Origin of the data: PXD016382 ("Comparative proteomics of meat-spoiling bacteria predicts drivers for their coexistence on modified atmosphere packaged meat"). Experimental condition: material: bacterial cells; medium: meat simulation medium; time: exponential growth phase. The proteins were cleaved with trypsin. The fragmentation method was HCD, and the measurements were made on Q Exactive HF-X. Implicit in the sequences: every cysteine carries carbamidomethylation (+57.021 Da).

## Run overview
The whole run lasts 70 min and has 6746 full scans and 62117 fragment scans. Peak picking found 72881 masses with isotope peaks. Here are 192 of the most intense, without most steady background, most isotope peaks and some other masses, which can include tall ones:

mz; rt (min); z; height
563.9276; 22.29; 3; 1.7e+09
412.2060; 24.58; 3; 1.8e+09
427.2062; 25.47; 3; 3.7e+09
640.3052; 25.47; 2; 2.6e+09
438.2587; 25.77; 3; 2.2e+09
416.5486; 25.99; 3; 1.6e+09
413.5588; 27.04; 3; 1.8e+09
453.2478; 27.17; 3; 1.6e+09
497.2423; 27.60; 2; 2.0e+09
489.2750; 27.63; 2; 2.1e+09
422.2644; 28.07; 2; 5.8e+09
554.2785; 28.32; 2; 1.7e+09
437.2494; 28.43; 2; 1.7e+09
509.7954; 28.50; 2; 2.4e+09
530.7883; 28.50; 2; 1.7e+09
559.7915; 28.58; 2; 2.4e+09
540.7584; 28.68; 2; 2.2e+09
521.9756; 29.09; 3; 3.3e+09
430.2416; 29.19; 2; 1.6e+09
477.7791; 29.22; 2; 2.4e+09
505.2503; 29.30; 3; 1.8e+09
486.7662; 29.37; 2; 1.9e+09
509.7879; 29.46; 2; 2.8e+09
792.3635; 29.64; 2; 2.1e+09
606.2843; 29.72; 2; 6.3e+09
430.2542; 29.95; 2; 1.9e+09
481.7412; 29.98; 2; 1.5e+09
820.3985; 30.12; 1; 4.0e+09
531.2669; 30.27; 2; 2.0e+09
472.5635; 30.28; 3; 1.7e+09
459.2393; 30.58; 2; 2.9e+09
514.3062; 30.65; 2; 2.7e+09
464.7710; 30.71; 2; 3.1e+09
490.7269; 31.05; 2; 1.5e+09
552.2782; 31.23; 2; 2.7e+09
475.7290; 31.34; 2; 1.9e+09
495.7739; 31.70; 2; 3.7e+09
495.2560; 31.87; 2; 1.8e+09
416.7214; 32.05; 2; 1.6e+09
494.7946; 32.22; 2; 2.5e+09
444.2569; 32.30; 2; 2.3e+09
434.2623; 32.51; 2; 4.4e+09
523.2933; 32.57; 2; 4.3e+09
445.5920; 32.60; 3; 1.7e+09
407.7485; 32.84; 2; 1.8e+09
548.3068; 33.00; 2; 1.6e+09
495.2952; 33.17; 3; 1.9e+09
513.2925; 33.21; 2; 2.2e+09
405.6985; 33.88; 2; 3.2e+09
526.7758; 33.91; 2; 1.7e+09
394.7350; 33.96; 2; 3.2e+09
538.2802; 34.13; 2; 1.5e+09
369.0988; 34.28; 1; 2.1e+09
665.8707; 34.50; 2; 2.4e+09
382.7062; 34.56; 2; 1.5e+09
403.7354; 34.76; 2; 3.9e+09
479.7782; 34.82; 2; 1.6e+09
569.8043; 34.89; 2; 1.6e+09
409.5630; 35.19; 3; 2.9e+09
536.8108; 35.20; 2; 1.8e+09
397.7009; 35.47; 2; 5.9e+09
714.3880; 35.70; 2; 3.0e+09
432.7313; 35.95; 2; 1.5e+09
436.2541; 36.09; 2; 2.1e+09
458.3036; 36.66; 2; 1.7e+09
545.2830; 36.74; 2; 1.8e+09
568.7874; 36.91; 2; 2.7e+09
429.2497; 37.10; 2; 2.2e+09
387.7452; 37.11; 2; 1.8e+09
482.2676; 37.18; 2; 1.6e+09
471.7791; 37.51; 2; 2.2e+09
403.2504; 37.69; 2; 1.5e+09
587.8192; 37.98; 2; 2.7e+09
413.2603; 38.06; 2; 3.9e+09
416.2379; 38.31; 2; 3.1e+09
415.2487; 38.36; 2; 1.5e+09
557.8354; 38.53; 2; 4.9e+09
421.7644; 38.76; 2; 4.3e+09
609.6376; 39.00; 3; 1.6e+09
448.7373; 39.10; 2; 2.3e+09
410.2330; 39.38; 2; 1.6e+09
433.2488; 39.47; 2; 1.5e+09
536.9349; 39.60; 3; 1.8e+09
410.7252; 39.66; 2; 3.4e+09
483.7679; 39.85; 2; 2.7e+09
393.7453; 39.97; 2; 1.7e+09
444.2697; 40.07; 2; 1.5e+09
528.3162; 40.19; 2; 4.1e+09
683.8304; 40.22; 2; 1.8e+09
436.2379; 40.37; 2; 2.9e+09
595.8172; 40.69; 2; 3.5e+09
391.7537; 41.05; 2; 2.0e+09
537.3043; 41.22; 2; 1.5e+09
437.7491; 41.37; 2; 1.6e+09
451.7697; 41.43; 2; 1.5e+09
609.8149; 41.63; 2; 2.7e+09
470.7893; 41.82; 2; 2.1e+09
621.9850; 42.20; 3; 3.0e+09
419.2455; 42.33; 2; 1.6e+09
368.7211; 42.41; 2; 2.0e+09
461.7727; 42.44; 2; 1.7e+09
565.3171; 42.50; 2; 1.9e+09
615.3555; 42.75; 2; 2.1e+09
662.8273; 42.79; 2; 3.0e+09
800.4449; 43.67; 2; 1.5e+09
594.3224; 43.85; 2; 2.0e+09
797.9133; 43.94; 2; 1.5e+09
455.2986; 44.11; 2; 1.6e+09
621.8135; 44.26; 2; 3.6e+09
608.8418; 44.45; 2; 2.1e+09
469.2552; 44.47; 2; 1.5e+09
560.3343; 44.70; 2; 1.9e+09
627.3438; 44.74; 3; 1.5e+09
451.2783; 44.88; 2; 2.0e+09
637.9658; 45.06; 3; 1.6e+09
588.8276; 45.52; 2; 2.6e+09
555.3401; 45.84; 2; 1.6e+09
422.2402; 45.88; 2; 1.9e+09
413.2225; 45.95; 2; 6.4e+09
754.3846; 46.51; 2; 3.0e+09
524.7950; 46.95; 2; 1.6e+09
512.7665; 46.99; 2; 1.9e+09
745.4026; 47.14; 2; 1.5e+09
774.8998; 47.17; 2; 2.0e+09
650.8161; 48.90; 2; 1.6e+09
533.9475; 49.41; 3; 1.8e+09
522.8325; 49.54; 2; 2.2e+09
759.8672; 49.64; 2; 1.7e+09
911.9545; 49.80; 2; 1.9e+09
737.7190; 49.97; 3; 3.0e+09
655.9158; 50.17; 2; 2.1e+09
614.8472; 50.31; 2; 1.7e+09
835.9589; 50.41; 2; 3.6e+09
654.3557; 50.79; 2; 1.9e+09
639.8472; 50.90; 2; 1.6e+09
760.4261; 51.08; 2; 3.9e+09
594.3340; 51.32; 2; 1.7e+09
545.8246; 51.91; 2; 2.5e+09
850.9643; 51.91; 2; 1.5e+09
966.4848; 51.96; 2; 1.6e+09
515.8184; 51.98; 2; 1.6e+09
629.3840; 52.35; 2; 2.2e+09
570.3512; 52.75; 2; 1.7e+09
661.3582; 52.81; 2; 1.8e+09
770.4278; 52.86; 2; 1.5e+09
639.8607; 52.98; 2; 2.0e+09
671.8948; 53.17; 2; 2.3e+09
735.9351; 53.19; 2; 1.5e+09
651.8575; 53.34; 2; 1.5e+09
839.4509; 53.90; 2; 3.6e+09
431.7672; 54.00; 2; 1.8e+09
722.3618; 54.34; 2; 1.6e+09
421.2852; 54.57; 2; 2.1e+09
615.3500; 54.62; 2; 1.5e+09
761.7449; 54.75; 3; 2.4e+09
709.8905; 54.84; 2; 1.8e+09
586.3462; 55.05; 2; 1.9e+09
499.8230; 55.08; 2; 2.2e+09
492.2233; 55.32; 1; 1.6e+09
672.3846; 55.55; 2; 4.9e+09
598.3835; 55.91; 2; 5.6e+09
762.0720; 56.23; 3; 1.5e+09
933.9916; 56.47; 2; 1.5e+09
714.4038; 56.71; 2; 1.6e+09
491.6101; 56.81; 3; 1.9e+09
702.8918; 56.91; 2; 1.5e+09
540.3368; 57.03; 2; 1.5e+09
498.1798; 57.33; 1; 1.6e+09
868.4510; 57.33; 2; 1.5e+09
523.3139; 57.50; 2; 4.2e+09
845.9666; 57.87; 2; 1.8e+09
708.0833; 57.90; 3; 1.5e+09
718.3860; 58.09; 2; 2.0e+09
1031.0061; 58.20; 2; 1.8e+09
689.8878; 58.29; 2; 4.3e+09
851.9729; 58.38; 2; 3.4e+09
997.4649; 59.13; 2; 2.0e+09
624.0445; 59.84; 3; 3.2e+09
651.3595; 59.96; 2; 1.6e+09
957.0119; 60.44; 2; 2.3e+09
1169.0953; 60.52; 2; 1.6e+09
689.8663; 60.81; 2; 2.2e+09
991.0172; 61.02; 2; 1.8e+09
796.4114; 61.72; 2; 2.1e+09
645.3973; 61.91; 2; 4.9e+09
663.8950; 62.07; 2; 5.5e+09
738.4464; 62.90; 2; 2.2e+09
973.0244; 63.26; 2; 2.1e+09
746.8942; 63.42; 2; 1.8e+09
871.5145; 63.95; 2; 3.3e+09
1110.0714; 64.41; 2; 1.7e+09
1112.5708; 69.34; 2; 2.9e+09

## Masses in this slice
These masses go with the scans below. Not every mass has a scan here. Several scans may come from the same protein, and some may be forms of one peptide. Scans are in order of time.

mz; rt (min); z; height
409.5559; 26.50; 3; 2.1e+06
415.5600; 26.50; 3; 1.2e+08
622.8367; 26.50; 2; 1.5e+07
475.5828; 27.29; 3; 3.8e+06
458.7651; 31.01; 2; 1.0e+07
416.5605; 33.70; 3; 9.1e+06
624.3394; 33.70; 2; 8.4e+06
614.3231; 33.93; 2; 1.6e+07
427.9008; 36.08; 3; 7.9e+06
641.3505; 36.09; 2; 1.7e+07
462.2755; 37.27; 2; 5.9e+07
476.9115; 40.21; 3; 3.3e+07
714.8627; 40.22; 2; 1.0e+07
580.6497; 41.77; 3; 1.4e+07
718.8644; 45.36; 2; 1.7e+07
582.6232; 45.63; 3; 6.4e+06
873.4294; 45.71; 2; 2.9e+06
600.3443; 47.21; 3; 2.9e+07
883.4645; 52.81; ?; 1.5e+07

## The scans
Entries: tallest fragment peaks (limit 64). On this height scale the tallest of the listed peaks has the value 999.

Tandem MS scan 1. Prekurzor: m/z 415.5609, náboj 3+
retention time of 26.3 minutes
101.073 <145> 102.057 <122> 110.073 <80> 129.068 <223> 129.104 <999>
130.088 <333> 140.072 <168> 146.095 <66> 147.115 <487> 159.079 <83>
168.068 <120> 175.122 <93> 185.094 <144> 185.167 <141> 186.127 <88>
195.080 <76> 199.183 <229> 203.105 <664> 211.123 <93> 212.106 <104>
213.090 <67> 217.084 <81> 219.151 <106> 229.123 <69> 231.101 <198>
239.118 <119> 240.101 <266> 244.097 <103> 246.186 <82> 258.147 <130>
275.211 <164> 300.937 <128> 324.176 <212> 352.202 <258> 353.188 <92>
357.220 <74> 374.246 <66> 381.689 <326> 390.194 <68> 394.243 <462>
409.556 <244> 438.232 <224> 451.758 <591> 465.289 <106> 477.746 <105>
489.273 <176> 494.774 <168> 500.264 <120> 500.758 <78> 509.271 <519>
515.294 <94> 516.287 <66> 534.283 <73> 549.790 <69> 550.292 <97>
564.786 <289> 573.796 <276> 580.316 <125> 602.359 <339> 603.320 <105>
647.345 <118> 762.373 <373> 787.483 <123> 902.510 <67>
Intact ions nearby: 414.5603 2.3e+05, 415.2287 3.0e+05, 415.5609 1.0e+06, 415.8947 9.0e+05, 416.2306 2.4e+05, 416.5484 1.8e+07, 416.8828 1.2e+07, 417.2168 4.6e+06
Peak labels:
y1 147.115
y2 275.211
y5 647.345
y5++ 324.176
y6 762.373
y6++ 381.689
y7++ 438.232
y8++ 494.774
y1-H2O 129.104
y1-NH3 130.088
y4-NH3 515.294
y4-NH3++ 258.147
y9-NH3++ 550.292
b2-H2O 239.118
b2-NH3 240.101
b3-H2O 352.202
b3-NH3 353.188
b4-H2O 465.289
b5-H2O 580.316
a1 101.073
precursor-H2O+++ 409.556
immonium E 102.057
Peptide matches: {"QQLIDDQEKK": "99%"}
From: Ribonuclease Y (rny, A0AAW8RCZ2)

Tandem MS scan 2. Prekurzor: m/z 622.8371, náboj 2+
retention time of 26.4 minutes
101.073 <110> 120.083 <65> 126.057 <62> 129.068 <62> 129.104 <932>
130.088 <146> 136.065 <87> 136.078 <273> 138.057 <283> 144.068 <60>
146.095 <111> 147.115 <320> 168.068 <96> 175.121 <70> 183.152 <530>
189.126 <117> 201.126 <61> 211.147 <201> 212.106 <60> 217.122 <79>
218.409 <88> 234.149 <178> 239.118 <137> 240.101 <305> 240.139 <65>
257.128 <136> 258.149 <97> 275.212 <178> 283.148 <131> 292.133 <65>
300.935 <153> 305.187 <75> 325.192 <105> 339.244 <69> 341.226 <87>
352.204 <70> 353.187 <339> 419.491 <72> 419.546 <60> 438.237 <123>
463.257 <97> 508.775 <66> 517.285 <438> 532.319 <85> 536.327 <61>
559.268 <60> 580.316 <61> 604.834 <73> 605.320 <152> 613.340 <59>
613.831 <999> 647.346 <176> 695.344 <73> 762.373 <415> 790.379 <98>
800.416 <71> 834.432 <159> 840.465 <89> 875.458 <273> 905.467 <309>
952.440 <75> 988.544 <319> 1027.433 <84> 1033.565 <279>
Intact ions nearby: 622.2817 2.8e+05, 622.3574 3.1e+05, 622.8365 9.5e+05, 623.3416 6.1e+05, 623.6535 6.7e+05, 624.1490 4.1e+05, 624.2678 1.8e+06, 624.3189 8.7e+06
Same neutral mass as scan 1, in a different charge state and at about the same time. Shared peaks include that scan's y1, y2, y5, y6 and y7++.
Peak labels:
y1 147.115
y2 275.212
y4 532.319
y5 647.346
y6 762.373
y7 875.458
y7++ 438.237
y8 988.544
b2 257.128
y1-H2O 129.104
y1-NH3 130.088
b2-H2O 239.118
b2-NH3 240.101
b3-H2O 352.204
b3-NH3 353.187
b5-H2O 580.316
b6-H2O 695.344
a1 101.073
precursor-H2O++ 613.831
Peptide matches: {"QQLIDDQEKK": "99%"}
From: Ribonuclease Y (rny, A0AAW8RCZ2)

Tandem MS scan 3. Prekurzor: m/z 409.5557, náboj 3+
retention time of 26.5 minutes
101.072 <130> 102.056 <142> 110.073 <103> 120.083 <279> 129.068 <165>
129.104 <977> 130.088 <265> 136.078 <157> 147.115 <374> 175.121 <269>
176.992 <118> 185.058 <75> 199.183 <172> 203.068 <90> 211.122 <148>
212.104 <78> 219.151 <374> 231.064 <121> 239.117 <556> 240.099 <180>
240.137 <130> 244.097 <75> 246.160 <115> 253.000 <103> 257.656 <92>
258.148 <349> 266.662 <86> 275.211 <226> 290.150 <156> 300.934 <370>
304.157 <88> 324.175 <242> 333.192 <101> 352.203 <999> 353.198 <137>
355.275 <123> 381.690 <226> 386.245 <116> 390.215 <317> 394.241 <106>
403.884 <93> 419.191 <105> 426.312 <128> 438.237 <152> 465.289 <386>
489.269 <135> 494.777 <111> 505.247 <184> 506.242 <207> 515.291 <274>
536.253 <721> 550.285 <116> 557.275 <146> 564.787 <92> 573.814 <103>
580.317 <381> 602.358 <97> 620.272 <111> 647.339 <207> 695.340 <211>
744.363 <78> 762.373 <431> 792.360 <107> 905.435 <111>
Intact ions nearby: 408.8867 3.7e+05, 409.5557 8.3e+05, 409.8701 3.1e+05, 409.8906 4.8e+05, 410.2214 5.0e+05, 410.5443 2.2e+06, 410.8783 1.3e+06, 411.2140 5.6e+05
Peak labels: none made
Peptide matches: none found

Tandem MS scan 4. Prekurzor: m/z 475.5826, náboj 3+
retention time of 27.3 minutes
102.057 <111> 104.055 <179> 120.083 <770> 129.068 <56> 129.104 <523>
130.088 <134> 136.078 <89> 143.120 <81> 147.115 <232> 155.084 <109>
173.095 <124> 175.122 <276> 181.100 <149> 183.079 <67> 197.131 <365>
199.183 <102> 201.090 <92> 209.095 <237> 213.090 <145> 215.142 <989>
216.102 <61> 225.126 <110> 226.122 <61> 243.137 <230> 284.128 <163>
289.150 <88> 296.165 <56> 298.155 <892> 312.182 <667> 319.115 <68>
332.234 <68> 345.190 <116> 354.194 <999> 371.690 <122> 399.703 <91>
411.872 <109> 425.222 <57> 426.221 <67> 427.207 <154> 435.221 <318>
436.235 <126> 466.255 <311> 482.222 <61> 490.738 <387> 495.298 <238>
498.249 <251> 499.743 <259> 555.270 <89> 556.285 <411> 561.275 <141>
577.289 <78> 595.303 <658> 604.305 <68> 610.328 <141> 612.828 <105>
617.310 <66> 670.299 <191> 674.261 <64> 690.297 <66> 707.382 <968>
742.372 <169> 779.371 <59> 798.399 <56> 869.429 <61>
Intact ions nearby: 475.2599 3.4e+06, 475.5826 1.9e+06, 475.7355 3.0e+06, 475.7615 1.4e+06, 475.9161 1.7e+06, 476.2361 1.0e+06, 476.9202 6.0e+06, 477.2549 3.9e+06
Peak labels:
y1 175.122
y2 312.182
y3 426.221
y4 555.270
y5 670.299
y6 798.399
y6++ 399.703
y7 869.429
y7++ 435.221
y8++ 499.743
y9++ 556.285
y10++ 612.828
b2 201.090
y8-H2O++ 490.738
b2-H2O 183.079
b3-H2O 296.165
a1 102.057
a2 173.095
Peptide matches: {"EALLEAKDENHR": "99%"}
From: Ribonuclease Y (rny, A0AAW8RCZ2)
Probably mixed in: ELPDYGKK, charge 2, m/z 475.26; its peaks: y1 147.115, b2 243.137, y3 332.234, y4 495.298, y5 610.328, y6 707.382

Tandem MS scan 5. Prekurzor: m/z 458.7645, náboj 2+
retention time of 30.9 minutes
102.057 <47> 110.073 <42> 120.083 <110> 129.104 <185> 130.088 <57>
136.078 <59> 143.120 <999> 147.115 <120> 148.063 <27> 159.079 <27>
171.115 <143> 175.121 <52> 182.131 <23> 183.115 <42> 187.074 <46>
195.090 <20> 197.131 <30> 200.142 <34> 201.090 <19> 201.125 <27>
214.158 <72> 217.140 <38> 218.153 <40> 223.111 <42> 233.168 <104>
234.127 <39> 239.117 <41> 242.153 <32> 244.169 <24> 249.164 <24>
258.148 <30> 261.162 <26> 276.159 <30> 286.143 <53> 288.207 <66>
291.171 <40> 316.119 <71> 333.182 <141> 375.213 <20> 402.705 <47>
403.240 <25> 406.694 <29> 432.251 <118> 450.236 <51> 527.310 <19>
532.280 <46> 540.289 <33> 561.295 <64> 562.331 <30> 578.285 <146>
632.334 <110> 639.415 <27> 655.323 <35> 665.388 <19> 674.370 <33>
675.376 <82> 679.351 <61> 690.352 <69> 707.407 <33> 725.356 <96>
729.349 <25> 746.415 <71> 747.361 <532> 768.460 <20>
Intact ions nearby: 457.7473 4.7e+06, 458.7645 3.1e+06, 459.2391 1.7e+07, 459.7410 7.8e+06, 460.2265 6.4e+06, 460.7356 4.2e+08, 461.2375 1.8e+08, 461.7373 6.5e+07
Peak labels: none made
Peptide matches: no reliable match

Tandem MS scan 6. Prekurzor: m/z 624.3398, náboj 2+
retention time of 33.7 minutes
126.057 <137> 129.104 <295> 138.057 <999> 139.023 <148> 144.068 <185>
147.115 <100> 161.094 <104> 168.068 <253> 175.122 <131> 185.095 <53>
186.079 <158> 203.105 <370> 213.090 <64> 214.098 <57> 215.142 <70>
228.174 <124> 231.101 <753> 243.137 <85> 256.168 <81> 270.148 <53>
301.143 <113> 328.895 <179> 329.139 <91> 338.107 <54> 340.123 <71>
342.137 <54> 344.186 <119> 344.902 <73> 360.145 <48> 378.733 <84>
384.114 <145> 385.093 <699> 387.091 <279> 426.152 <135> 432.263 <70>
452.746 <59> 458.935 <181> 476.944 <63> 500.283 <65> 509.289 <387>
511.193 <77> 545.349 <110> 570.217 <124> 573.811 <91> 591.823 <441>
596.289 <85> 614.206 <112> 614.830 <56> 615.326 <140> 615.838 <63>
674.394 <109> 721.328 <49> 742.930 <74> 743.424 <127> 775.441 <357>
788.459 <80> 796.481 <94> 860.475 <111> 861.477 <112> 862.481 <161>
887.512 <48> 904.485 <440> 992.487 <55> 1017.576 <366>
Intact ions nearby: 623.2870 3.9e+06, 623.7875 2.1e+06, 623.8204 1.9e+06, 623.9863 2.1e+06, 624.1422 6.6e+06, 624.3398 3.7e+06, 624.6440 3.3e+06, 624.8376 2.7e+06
Peak labels:
y1 175.122
y3 432.263
y4 545.349
y5 674.394
y6 775.441
y7 904.485
y7++ 452.746
y8 1017.576
y8++ 509.289
y9++ 573.811
b2 231.101
b3 344.186
y8-H2O++ 500.283
b2-H2O 213.090
a2 203.105
precursor-H2O++ 615.326
int ETE-H2O 342.137
int ETE 360.145
Peptide matches: {"TEIETELKER": "90%"}
From: Ribonuclease Y (rny, A0AAW8RCZ2)

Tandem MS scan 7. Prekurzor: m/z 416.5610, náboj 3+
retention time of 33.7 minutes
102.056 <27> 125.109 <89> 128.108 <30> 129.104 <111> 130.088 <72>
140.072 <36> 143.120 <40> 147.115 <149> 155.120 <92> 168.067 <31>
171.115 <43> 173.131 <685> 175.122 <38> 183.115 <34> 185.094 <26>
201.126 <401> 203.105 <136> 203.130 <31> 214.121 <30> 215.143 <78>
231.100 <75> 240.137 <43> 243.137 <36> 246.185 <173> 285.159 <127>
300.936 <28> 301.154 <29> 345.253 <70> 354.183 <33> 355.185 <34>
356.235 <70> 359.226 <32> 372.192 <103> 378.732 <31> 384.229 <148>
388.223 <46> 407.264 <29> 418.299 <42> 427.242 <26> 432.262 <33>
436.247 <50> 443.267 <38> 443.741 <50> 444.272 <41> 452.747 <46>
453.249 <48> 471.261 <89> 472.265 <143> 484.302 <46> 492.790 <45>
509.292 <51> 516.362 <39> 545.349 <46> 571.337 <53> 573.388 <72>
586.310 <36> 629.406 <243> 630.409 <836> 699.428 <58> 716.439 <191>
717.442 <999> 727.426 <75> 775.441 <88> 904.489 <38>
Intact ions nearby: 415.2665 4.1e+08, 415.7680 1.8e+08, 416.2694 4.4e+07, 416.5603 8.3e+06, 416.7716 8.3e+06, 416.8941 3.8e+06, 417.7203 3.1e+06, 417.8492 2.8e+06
The same neutral mass as scan 6, in a different charge state and at about the same time. Shared peaks include scan 6's b2, y1, y3, y4, y6, y7, y7++ and y8++.
Peak labels:
y1 175.122
y3 432.262
y4 545.349
y6 775.441
y6++ 388.223
y7 904.489
y7++ 452.747
y8++ 509.292
b2 231.100
y7-H2O++ 443.741
a2 203.105
immonium E 102.056
y7++ isotope 453.249
Peptide matches: {"TEIETELKER": "90%"}
From: Ribonuclease Y (rny, A0AAW8RCZ2)

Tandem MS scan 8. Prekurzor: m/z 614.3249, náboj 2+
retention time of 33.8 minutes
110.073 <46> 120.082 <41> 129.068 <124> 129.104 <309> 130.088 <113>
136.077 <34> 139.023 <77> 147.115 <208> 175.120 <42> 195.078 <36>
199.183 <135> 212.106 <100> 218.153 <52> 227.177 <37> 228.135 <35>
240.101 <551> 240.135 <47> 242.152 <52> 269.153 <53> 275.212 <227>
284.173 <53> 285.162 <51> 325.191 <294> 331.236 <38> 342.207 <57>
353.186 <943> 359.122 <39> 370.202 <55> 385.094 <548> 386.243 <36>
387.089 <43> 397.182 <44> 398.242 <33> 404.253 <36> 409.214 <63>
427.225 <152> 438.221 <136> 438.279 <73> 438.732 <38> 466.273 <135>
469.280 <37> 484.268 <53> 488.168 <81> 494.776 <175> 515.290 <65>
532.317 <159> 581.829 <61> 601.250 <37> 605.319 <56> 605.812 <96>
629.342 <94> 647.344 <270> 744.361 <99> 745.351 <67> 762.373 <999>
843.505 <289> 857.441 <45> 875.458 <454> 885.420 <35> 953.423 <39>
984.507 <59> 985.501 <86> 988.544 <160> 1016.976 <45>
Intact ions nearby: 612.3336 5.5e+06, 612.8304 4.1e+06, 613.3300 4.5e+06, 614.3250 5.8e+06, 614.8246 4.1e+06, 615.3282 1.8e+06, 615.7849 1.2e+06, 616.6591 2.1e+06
Against scan 2, the neutral mass is about 17.02 Da lighter. Recurring here: that scan's y1, y2, y4, y5, y6, y7 and y8. Moved by the same mass: scan 2's b2 to 240.101.
Peak labels:
y1 147.115
y2 275.212
y3 404.253
y4 532.317
y5 647.344
y6 762.373
y7 875.458
y8 988.544
y8++ 494.776
b2 240.101
b3 353.186
b4 466.273
y1-H2O 129.104
y1-NH3 130.088
y3-H2O 386.243
y4-NH3 515.290
y6-H2O 744.361
y6-NH3 745.351
y7-H2O 857.441
a2 212.106
a3 325.191
a4 438.279
precursor-H2O++ 605.319
precursor-NH3++ 605.812
int LI-CO 199.183
int LI 227.177
int QL 242.152
int LID 342.207
int DDQ 359.122
int DDQE 488.168
Peptide matches: {"[Gln->pyro-Glu]-QQLIDDQEKK": "99%"}
From: Ribonuclease Y (rny, A0AAW8RCZ2)

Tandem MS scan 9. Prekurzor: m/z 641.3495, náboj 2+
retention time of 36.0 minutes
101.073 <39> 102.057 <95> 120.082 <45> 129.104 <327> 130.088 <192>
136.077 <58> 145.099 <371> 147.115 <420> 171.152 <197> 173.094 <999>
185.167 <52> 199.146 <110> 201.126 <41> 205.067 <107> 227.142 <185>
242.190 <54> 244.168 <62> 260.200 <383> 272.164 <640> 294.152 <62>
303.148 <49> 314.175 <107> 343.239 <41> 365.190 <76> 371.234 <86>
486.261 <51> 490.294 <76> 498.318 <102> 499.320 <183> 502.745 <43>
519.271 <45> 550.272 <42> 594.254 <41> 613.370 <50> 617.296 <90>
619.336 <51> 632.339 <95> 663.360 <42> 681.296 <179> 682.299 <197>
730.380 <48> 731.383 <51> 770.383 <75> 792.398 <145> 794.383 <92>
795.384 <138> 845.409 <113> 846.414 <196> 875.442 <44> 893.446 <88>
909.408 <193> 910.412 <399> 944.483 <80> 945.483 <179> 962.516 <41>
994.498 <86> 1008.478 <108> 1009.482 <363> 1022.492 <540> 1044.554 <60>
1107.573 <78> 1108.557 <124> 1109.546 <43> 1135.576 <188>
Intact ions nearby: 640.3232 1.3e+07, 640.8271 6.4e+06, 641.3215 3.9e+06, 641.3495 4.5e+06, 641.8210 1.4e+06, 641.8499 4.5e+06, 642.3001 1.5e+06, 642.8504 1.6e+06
Peak labels:
y1 147.115
y2 260.200
y4 490.294
y5 619.336
y8 962.516
b4 550.272
b5 663.360
b6 792.398
b7 893.446
b8 1022.492
b9 1135.576
y1-H2O 129.104
y1-NH3 130.088
y2-H2O 242.190
y3-H2O 371.234
y8-NH3 945.483
b2-NH3 303.148
b7-H2O 875.442
b8-H2O++ 502.745
a8 994.498
precursor-H2O++ 632.339
immonium E 102.057
immonium Y 136.077
Peptide matches: {"YRTEIETELK": "99%"}
From: Ribonuclease Y (rny, A0AAW8RCZ2)
Probably mixed in: TAVVDISNDAM[Oxidation]K, charge 2, m/z 640.32; its peaks: b2 173.094, b3 272.164, y2 294.152, y3 365.190, b5 486.261, y6 681.296, y7 794.383, y8 909.408, y9 1008.478

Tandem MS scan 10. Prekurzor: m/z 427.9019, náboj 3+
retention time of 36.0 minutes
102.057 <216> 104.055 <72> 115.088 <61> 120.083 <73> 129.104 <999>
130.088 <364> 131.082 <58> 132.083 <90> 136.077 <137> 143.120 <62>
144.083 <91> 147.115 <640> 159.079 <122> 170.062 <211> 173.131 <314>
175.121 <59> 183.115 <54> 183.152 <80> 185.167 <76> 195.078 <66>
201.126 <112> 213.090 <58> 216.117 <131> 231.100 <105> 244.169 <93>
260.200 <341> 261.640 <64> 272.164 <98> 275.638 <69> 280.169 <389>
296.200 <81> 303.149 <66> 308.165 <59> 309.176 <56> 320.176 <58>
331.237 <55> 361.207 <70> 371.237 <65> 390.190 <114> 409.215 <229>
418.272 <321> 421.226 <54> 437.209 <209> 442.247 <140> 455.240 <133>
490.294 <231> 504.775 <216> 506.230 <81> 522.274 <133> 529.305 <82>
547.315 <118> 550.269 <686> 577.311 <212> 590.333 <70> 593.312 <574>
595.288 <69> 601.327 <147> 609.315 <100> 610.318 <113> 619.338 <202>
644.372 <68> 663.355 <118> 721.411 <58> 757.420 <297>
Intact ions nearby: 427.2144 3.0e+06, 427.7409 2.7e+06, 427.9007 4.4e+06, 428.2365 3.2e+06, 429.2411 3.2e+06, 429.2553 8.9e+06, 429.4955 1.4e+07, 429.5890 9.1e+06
Same neutral mass as scan 9, at another charge and at about the same time. Shared peaks include scan 9's b4, b5, y1, y2, y4 and y5.
Peak labels:
y1 147.115
y2 260.200
y4 490.294
y5 619.338
b2 320.176
b3 421.226
b4 550.269
b4++ 275.638
b5 663.355
y1-H2O 129.104
y1-NH3 130.088
y3-H2O 371.237
y5-H2O 601.327
b2-NH3 303.149
a4 522.274
immonium E 102.057
immonium Y 136.077
Peptide matches: {"YRTEIETELK": "99%"}
From: Ribonuclease Y (rny, A0AAW8RCZ2)

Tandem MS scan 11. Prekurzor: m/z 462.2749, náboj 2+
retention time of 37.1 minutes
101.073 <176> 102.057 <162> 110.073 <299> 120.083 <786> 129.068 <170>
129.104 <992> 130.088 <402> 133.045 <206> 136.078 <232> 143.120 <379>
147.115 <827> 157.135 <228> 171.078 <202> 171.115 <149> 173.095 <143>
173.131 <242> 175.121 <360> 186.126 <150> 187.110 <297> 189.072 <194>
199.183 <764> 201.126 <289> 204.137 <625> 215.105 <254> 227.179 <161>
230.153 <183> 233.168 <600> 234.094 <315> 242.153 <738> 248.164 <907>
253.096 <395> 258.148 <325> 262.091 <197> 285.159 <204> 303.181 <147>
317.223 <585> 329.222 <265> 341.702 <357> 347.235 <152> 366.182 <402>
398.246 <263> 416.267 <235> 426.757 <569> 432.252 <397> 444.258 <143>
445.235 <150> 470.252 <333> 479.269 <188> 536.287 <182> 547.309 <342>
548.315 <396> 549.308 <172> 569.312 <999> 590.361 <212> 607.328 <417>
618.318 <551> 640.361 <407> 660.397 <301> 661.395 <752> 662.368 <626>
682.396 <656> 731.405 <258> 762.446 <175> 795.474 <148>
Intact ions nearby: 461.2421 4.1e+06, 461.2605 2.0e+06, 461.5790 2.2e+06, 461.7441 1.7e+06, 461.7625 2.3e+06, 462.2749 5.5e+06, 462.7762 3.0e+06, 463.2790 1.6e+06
Peak labels:
y1 147.115
y2 204.137
y3 317.223
y4 432.252
y5 569.312
y5++ 285.159
y6 682.396
y6++ 341.702
y7++ 398.246
y8++ 426.757
b2 129.068
b3 242.153
b6 607.328
y1-H2O 129.104
y1-NH3 130.088
y2-H2O 186.126
y2-NH3 187.110
a2 101.073
int LHD 366.182
int LLHD 479.269
immonium H 110.073
Peptide matches: {"AGLLHDIGK": "85%", "AGLIHDIGK": "15%"}
These differ only by I and L, which have the same mass.
From: Ribonuclease Y (rny, A0AAW8RCZ2)

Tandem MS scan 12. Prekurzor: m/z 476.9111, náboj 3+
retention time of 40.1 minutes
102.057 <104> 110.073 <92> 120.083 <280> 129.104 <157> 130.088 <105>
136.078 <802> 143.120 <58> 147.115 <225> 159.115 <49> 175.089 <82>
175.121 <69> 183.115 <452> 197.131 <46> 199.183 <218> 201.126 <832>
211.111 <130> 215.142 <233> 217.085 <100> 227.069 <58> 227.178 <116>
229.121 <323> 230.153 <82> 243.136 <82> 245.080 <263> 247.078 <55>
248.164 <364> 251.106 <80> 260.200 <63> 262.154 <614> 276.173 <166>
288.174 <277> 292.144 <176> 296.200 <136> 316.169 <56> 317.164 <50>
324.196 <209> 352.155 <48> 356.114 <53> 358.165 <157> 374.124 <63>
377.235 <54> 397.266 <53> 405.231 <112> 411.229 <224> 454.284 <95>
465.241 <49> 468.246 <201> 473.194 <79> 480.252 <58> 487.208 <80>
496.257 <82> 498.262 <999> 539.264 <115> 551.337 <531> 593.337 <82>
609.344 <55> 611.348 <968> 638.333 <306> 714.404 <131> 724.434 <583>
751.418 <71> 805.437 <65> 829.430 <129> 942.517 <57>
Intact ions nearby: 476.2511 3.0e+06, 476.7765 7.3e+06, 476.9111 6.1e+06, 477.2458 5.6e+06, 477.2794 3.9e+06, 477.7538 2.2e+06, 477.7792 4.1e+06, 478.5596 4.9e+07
Peak labels:
y1 147.115
y2 260.200
y4 454.284
y5 551.337
y5++ 276.173
y6 714.404
y7 829.430
y8 942.517
b2 243.136
b3 358.165
b4 487.208
y1-H2O 129.104
y1-NH3 130.088
a2 215.142
int PGH 292.144
int EDE-H2O 356.114
int EDE 374.124
int PGHI 405.231
int DELD 473.194
immonium E 102.057
immonium H 110.073
immonium Y 136.078
Peptide matches: {"IEDELDYPGHIK": "99%"}
From: Ribonuclease Y (rny, A0AAW8RCZ2)
Probably mixed in: EVILSYTK, charge 2, m/z 476.78; its peaks: b2 229.121, y2 248.164, y3 411.229, y4 498.262, y5 611.348, y6 724.434

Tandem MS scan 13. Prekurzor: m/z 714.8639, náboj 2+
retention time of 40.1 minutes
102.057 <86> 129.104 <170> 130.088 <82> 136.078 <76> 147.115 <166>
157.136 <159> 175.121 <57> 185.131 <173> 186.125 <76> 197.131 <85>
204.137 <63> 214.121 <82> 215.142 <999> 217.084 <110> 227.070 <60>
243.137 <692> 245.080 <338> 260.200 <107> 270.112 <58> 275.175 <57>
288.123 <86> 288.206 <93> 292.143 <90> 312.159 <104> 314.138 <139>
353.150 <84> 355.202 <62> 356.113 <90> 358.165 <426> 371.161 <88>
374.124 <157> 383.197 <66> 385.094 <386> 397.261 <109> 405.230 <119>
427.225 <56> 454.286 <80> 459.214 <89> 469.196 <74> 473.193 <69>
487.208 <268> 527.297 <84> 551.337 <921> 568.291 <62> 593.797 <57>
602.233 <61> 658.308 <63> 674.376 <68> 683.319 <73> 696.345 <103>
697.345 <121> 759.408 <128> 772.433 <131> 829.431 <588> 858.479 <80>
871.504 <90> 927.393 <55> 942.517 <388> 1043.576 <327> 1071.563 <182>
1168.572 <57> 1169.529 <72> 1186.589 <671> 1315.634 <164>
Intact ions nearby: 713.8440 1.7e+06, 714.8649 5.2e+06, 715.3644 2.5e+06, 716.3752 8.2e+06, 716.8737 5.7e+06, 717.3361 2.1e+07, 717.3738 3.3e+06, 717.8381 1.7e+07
Same neutral mass as scan 12, at another charge and at about the same time. The peaks in common include that scan's b3, b4, y1, y2, y4, y5, y7 and y8.
Peak labels:
y1 147.115
y2 260.200
y3 397.261
y4 454.286
y5 551.337
y7 829.431
y8 942.517
y9 1071.563
y10 1186.589
y10++ 593.797
y11 1315.634
b2 243.137
b3 358.165
b4 487.208
b10 1169.529
y1-H2O 129.104
y1-NH3 130.088
y10-H2O 1168.572
b4-H2O 469.196
a2 215.142
a4 459.214
int ED-CO 217.084
int ED-H2O 227.070
int ED 245.080
int PGH 292.143
int EDE-H2O 356.113
int EDE 374.124
int PGHI 405.230
int DELD 473.193
immonium E 102.057
immonium Y 136.078
Peptide matches: {"IEDELDYPGHIK": "99%"}
From: Ribonuclease Y (rny, A0AAW8RCZ2)

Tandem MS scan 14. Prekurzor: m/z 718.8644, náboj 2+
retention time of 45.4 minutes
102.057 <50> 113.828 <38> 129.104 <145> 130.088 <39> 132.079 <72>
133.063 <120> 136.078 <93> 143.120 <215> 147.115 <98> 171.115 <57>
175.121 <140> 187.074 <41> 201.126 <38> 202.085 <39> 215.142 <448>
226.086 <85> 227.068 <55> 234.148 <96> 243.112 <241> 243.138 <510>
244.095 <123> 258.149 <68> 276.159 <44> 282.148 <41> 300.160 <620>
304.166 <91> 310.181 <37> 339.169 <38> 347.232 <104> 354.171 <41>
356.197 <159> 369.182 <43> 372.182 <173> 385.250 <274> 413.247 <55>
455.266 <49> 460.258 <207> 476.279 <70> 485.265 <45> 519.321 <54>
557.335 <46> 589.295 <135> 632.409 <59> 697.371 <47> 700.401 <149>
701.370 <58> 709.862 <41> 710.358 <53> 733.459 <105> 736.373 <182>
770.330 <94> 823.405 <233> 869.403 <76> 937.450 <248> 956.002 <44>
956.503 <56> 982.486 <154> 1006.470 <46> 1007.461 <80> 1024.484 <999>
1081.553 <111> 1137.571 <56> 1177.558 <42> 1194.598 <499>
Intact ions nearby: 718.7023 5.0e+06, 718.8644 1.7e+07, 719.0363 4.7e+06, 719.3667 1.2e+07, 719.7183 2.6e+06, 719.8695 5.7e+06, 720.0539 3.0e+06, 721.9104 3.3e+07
Peak labels:
y1 175.121
y2 304.166
y4 460.258
y6 736.373
y7 823.405
y8 937.450
y9 1024.484
y10 1137.571
y11 1194.598
b2 243.138
b3 300.160
b4 413.247
y9-H2O 1006.470
y9-NH3 1007.461
y11-NH3 1177.558
b3-H2O 282.148
a2 215.142
a4 385.250
precursor-H2O++ 709.862
precursor-NH3++ 710.358
int GI-CO 143.120
int GI 171.115
int EG 187.074
int IS 201.126
int SN 202.085
int GIS 258.149
immonium E 102.057
Peptide matches: {"LEGISNSFEGVER": "99%"}
From: Ribonuclease Y (rny, A0AAW8RCZ2)
Probably mixed in: NQLVLVSEDEYK, charge 2, m/z 718.88; its peaks: y1 147.115, b2 243.112, y2 310.181, b3 356.197, b4 455.266, y6 770.330, y7 869.403, y8 982.486, y9 1081.553

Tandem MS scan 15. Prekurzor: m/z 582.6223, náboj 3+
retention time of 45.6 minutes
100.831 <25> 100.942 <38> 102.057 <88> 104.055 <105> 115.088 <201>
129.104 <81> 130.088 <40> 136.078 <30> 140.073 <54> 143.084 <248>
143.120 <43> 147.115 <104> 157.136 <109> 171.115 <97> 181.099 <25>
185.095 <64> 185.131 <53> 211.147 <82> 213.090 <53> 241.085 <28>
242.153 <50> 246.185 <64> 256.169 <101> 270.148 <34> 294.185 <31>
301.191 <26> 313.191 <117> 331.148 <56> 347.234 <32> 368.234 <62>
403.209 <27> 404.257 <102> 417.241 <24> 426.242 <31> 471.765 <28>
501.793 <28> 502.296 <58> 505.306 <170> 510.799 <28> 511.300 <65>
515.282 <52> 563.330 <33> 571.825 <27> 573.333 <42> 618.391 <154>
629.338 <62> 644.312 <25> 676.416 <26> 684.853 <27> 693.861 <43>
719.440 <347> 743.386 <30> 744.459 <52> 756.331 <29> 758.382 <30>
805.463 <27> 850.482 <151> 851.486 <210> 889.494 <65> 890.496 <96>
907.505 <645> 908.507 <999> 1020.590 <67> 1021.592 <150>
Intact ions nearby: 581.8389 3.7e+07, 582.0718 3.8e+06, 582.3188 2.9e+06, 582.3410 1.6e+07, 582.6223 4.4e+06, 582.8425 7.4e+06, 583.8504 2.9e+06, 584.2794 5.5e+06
Peak labels:
y1 147.115
y2 246.185
y5 563.330
y6 676.416
y7 805.463
y8++ 471.765
y9++ 515.282
y10++ 571.825
y11++ 629.338
y12++ 693.861
y13++ 758.382
y1-H2O 129.104
y1-NH3 130.088
y12-H2O++ 684.853
b2-H2O 213.090
a1 102.057
immonium M 104.055
Peptide matches: {"ETEEDLSHELAVM[Oxidation]VK": "90%"}
From: Ribonuclease Y (rny, A0AAW8RCZ2)
Probably mixed in: AAIGMTLTGTVK, charge 2, m/z 581.84; its peaks: b2 143.084, b3 256.169, b4 313.191, y3 347.234, y4 404.257, y5 505.306, y6 618.391, y7 719.440, y8 850.482, y9 907.505, y10 1020.590

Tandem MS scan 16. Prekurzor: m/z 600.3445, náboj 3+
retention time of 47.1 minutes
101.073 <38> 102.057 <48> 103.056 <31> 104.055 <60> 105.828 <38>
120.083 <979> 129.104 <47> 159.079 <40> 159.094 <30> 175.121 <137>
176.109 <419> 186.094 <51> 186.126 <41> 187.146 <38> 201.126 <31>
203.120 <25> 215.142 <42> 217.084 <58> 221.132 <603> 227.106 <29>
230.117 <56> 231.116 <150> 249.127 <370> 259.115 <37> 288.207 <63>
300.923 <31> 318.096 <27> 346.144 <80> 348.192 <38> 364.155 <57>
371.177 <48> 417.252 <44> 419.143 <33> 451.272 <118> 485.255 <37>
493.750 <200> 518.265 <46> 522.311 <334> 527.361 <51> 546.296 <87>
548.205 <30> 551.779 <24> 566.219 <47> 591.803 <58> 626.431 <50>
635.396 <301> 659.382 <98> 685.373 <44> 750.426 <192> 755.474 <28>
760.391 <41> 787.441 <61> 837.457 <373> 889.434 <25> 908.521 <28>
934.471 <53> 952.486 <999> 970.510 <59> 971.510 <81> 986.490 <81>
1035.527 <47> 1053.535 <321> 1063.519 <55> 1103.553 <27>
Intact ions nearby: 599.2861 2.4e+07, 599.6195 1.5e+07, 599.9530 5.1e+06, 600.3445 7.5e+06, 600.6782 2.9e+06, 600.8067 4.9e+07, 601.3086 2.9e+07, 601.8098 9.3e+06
Peak labels:
y1 175.121
y3 417.252
y4 546.296
y5 659.382
y6 787.441
b5 527.361
b6 626.431
b7 755.474
immonium Q 101.073
immonium E 102.057
Peptide matches: {"KATLLVEEQQLELER": "90%"}
From: Ribonuclease Y (rny, A0AAW8RCZ2)
Probably mixed in: FTDSDIAYLR, charge 2, m/z 600.81; its peaks: b2 249.127, y2 288.207, b3 364.155, y3 451.272, y4 522.311, b5 566.219, y5 635.396, y6 750.426, y7 837.457, y8 952.486, y9 1053.535

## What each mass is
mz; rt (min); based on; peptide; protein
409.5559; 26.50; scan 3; unlabelled; -
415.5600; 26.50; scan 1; QQLIDDQEKK; rny
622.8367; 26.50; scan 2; QQLIDDQEKK; rny
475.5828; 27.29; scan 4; EALLEAKDENHR; rny
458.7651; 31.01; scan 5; unlabelled; -
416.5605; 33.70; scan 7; TEIETELKER; rny
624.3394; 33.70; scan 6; TEIETELKER; rny
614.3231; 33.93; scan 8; [Gln->pyro-Glu]-QQLIDDQEKK; rny
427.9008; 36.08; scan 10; YRTEIETELK; rny
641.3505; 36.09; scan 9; YRTEIETELK; rny
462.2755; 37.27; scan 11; AGLLHDIGK; rny
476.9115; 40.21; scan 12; IEDELDYPGHIK; rny
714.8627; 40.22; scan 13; IEDELDYPGHIK; rny
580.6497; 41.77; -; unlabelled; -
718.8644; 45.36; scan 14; LEGISNSFEGVER; rny
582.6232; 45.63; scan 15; ETEEDLSHELAVM[Oxidation]VK; rny
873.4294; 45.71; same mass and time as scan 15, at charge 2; ETEEDLSHELAVM[Oxidation]VK; rny
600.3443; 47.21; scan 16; KATLLVEEQQLELER; rny
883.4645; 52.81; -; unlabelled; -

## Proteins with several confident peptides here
- Scans 1, 2, 4, 6, 7, 8, 9, 10, 11, 12, 13, 14, 15 and 16: 9 peptides of Ribonuclease Y (rny, A0AAW8RCZ2). These scans cover residues 56-79, 122-145, 161-175, 363-371, 447-459 and 494-505 of its 519 residues.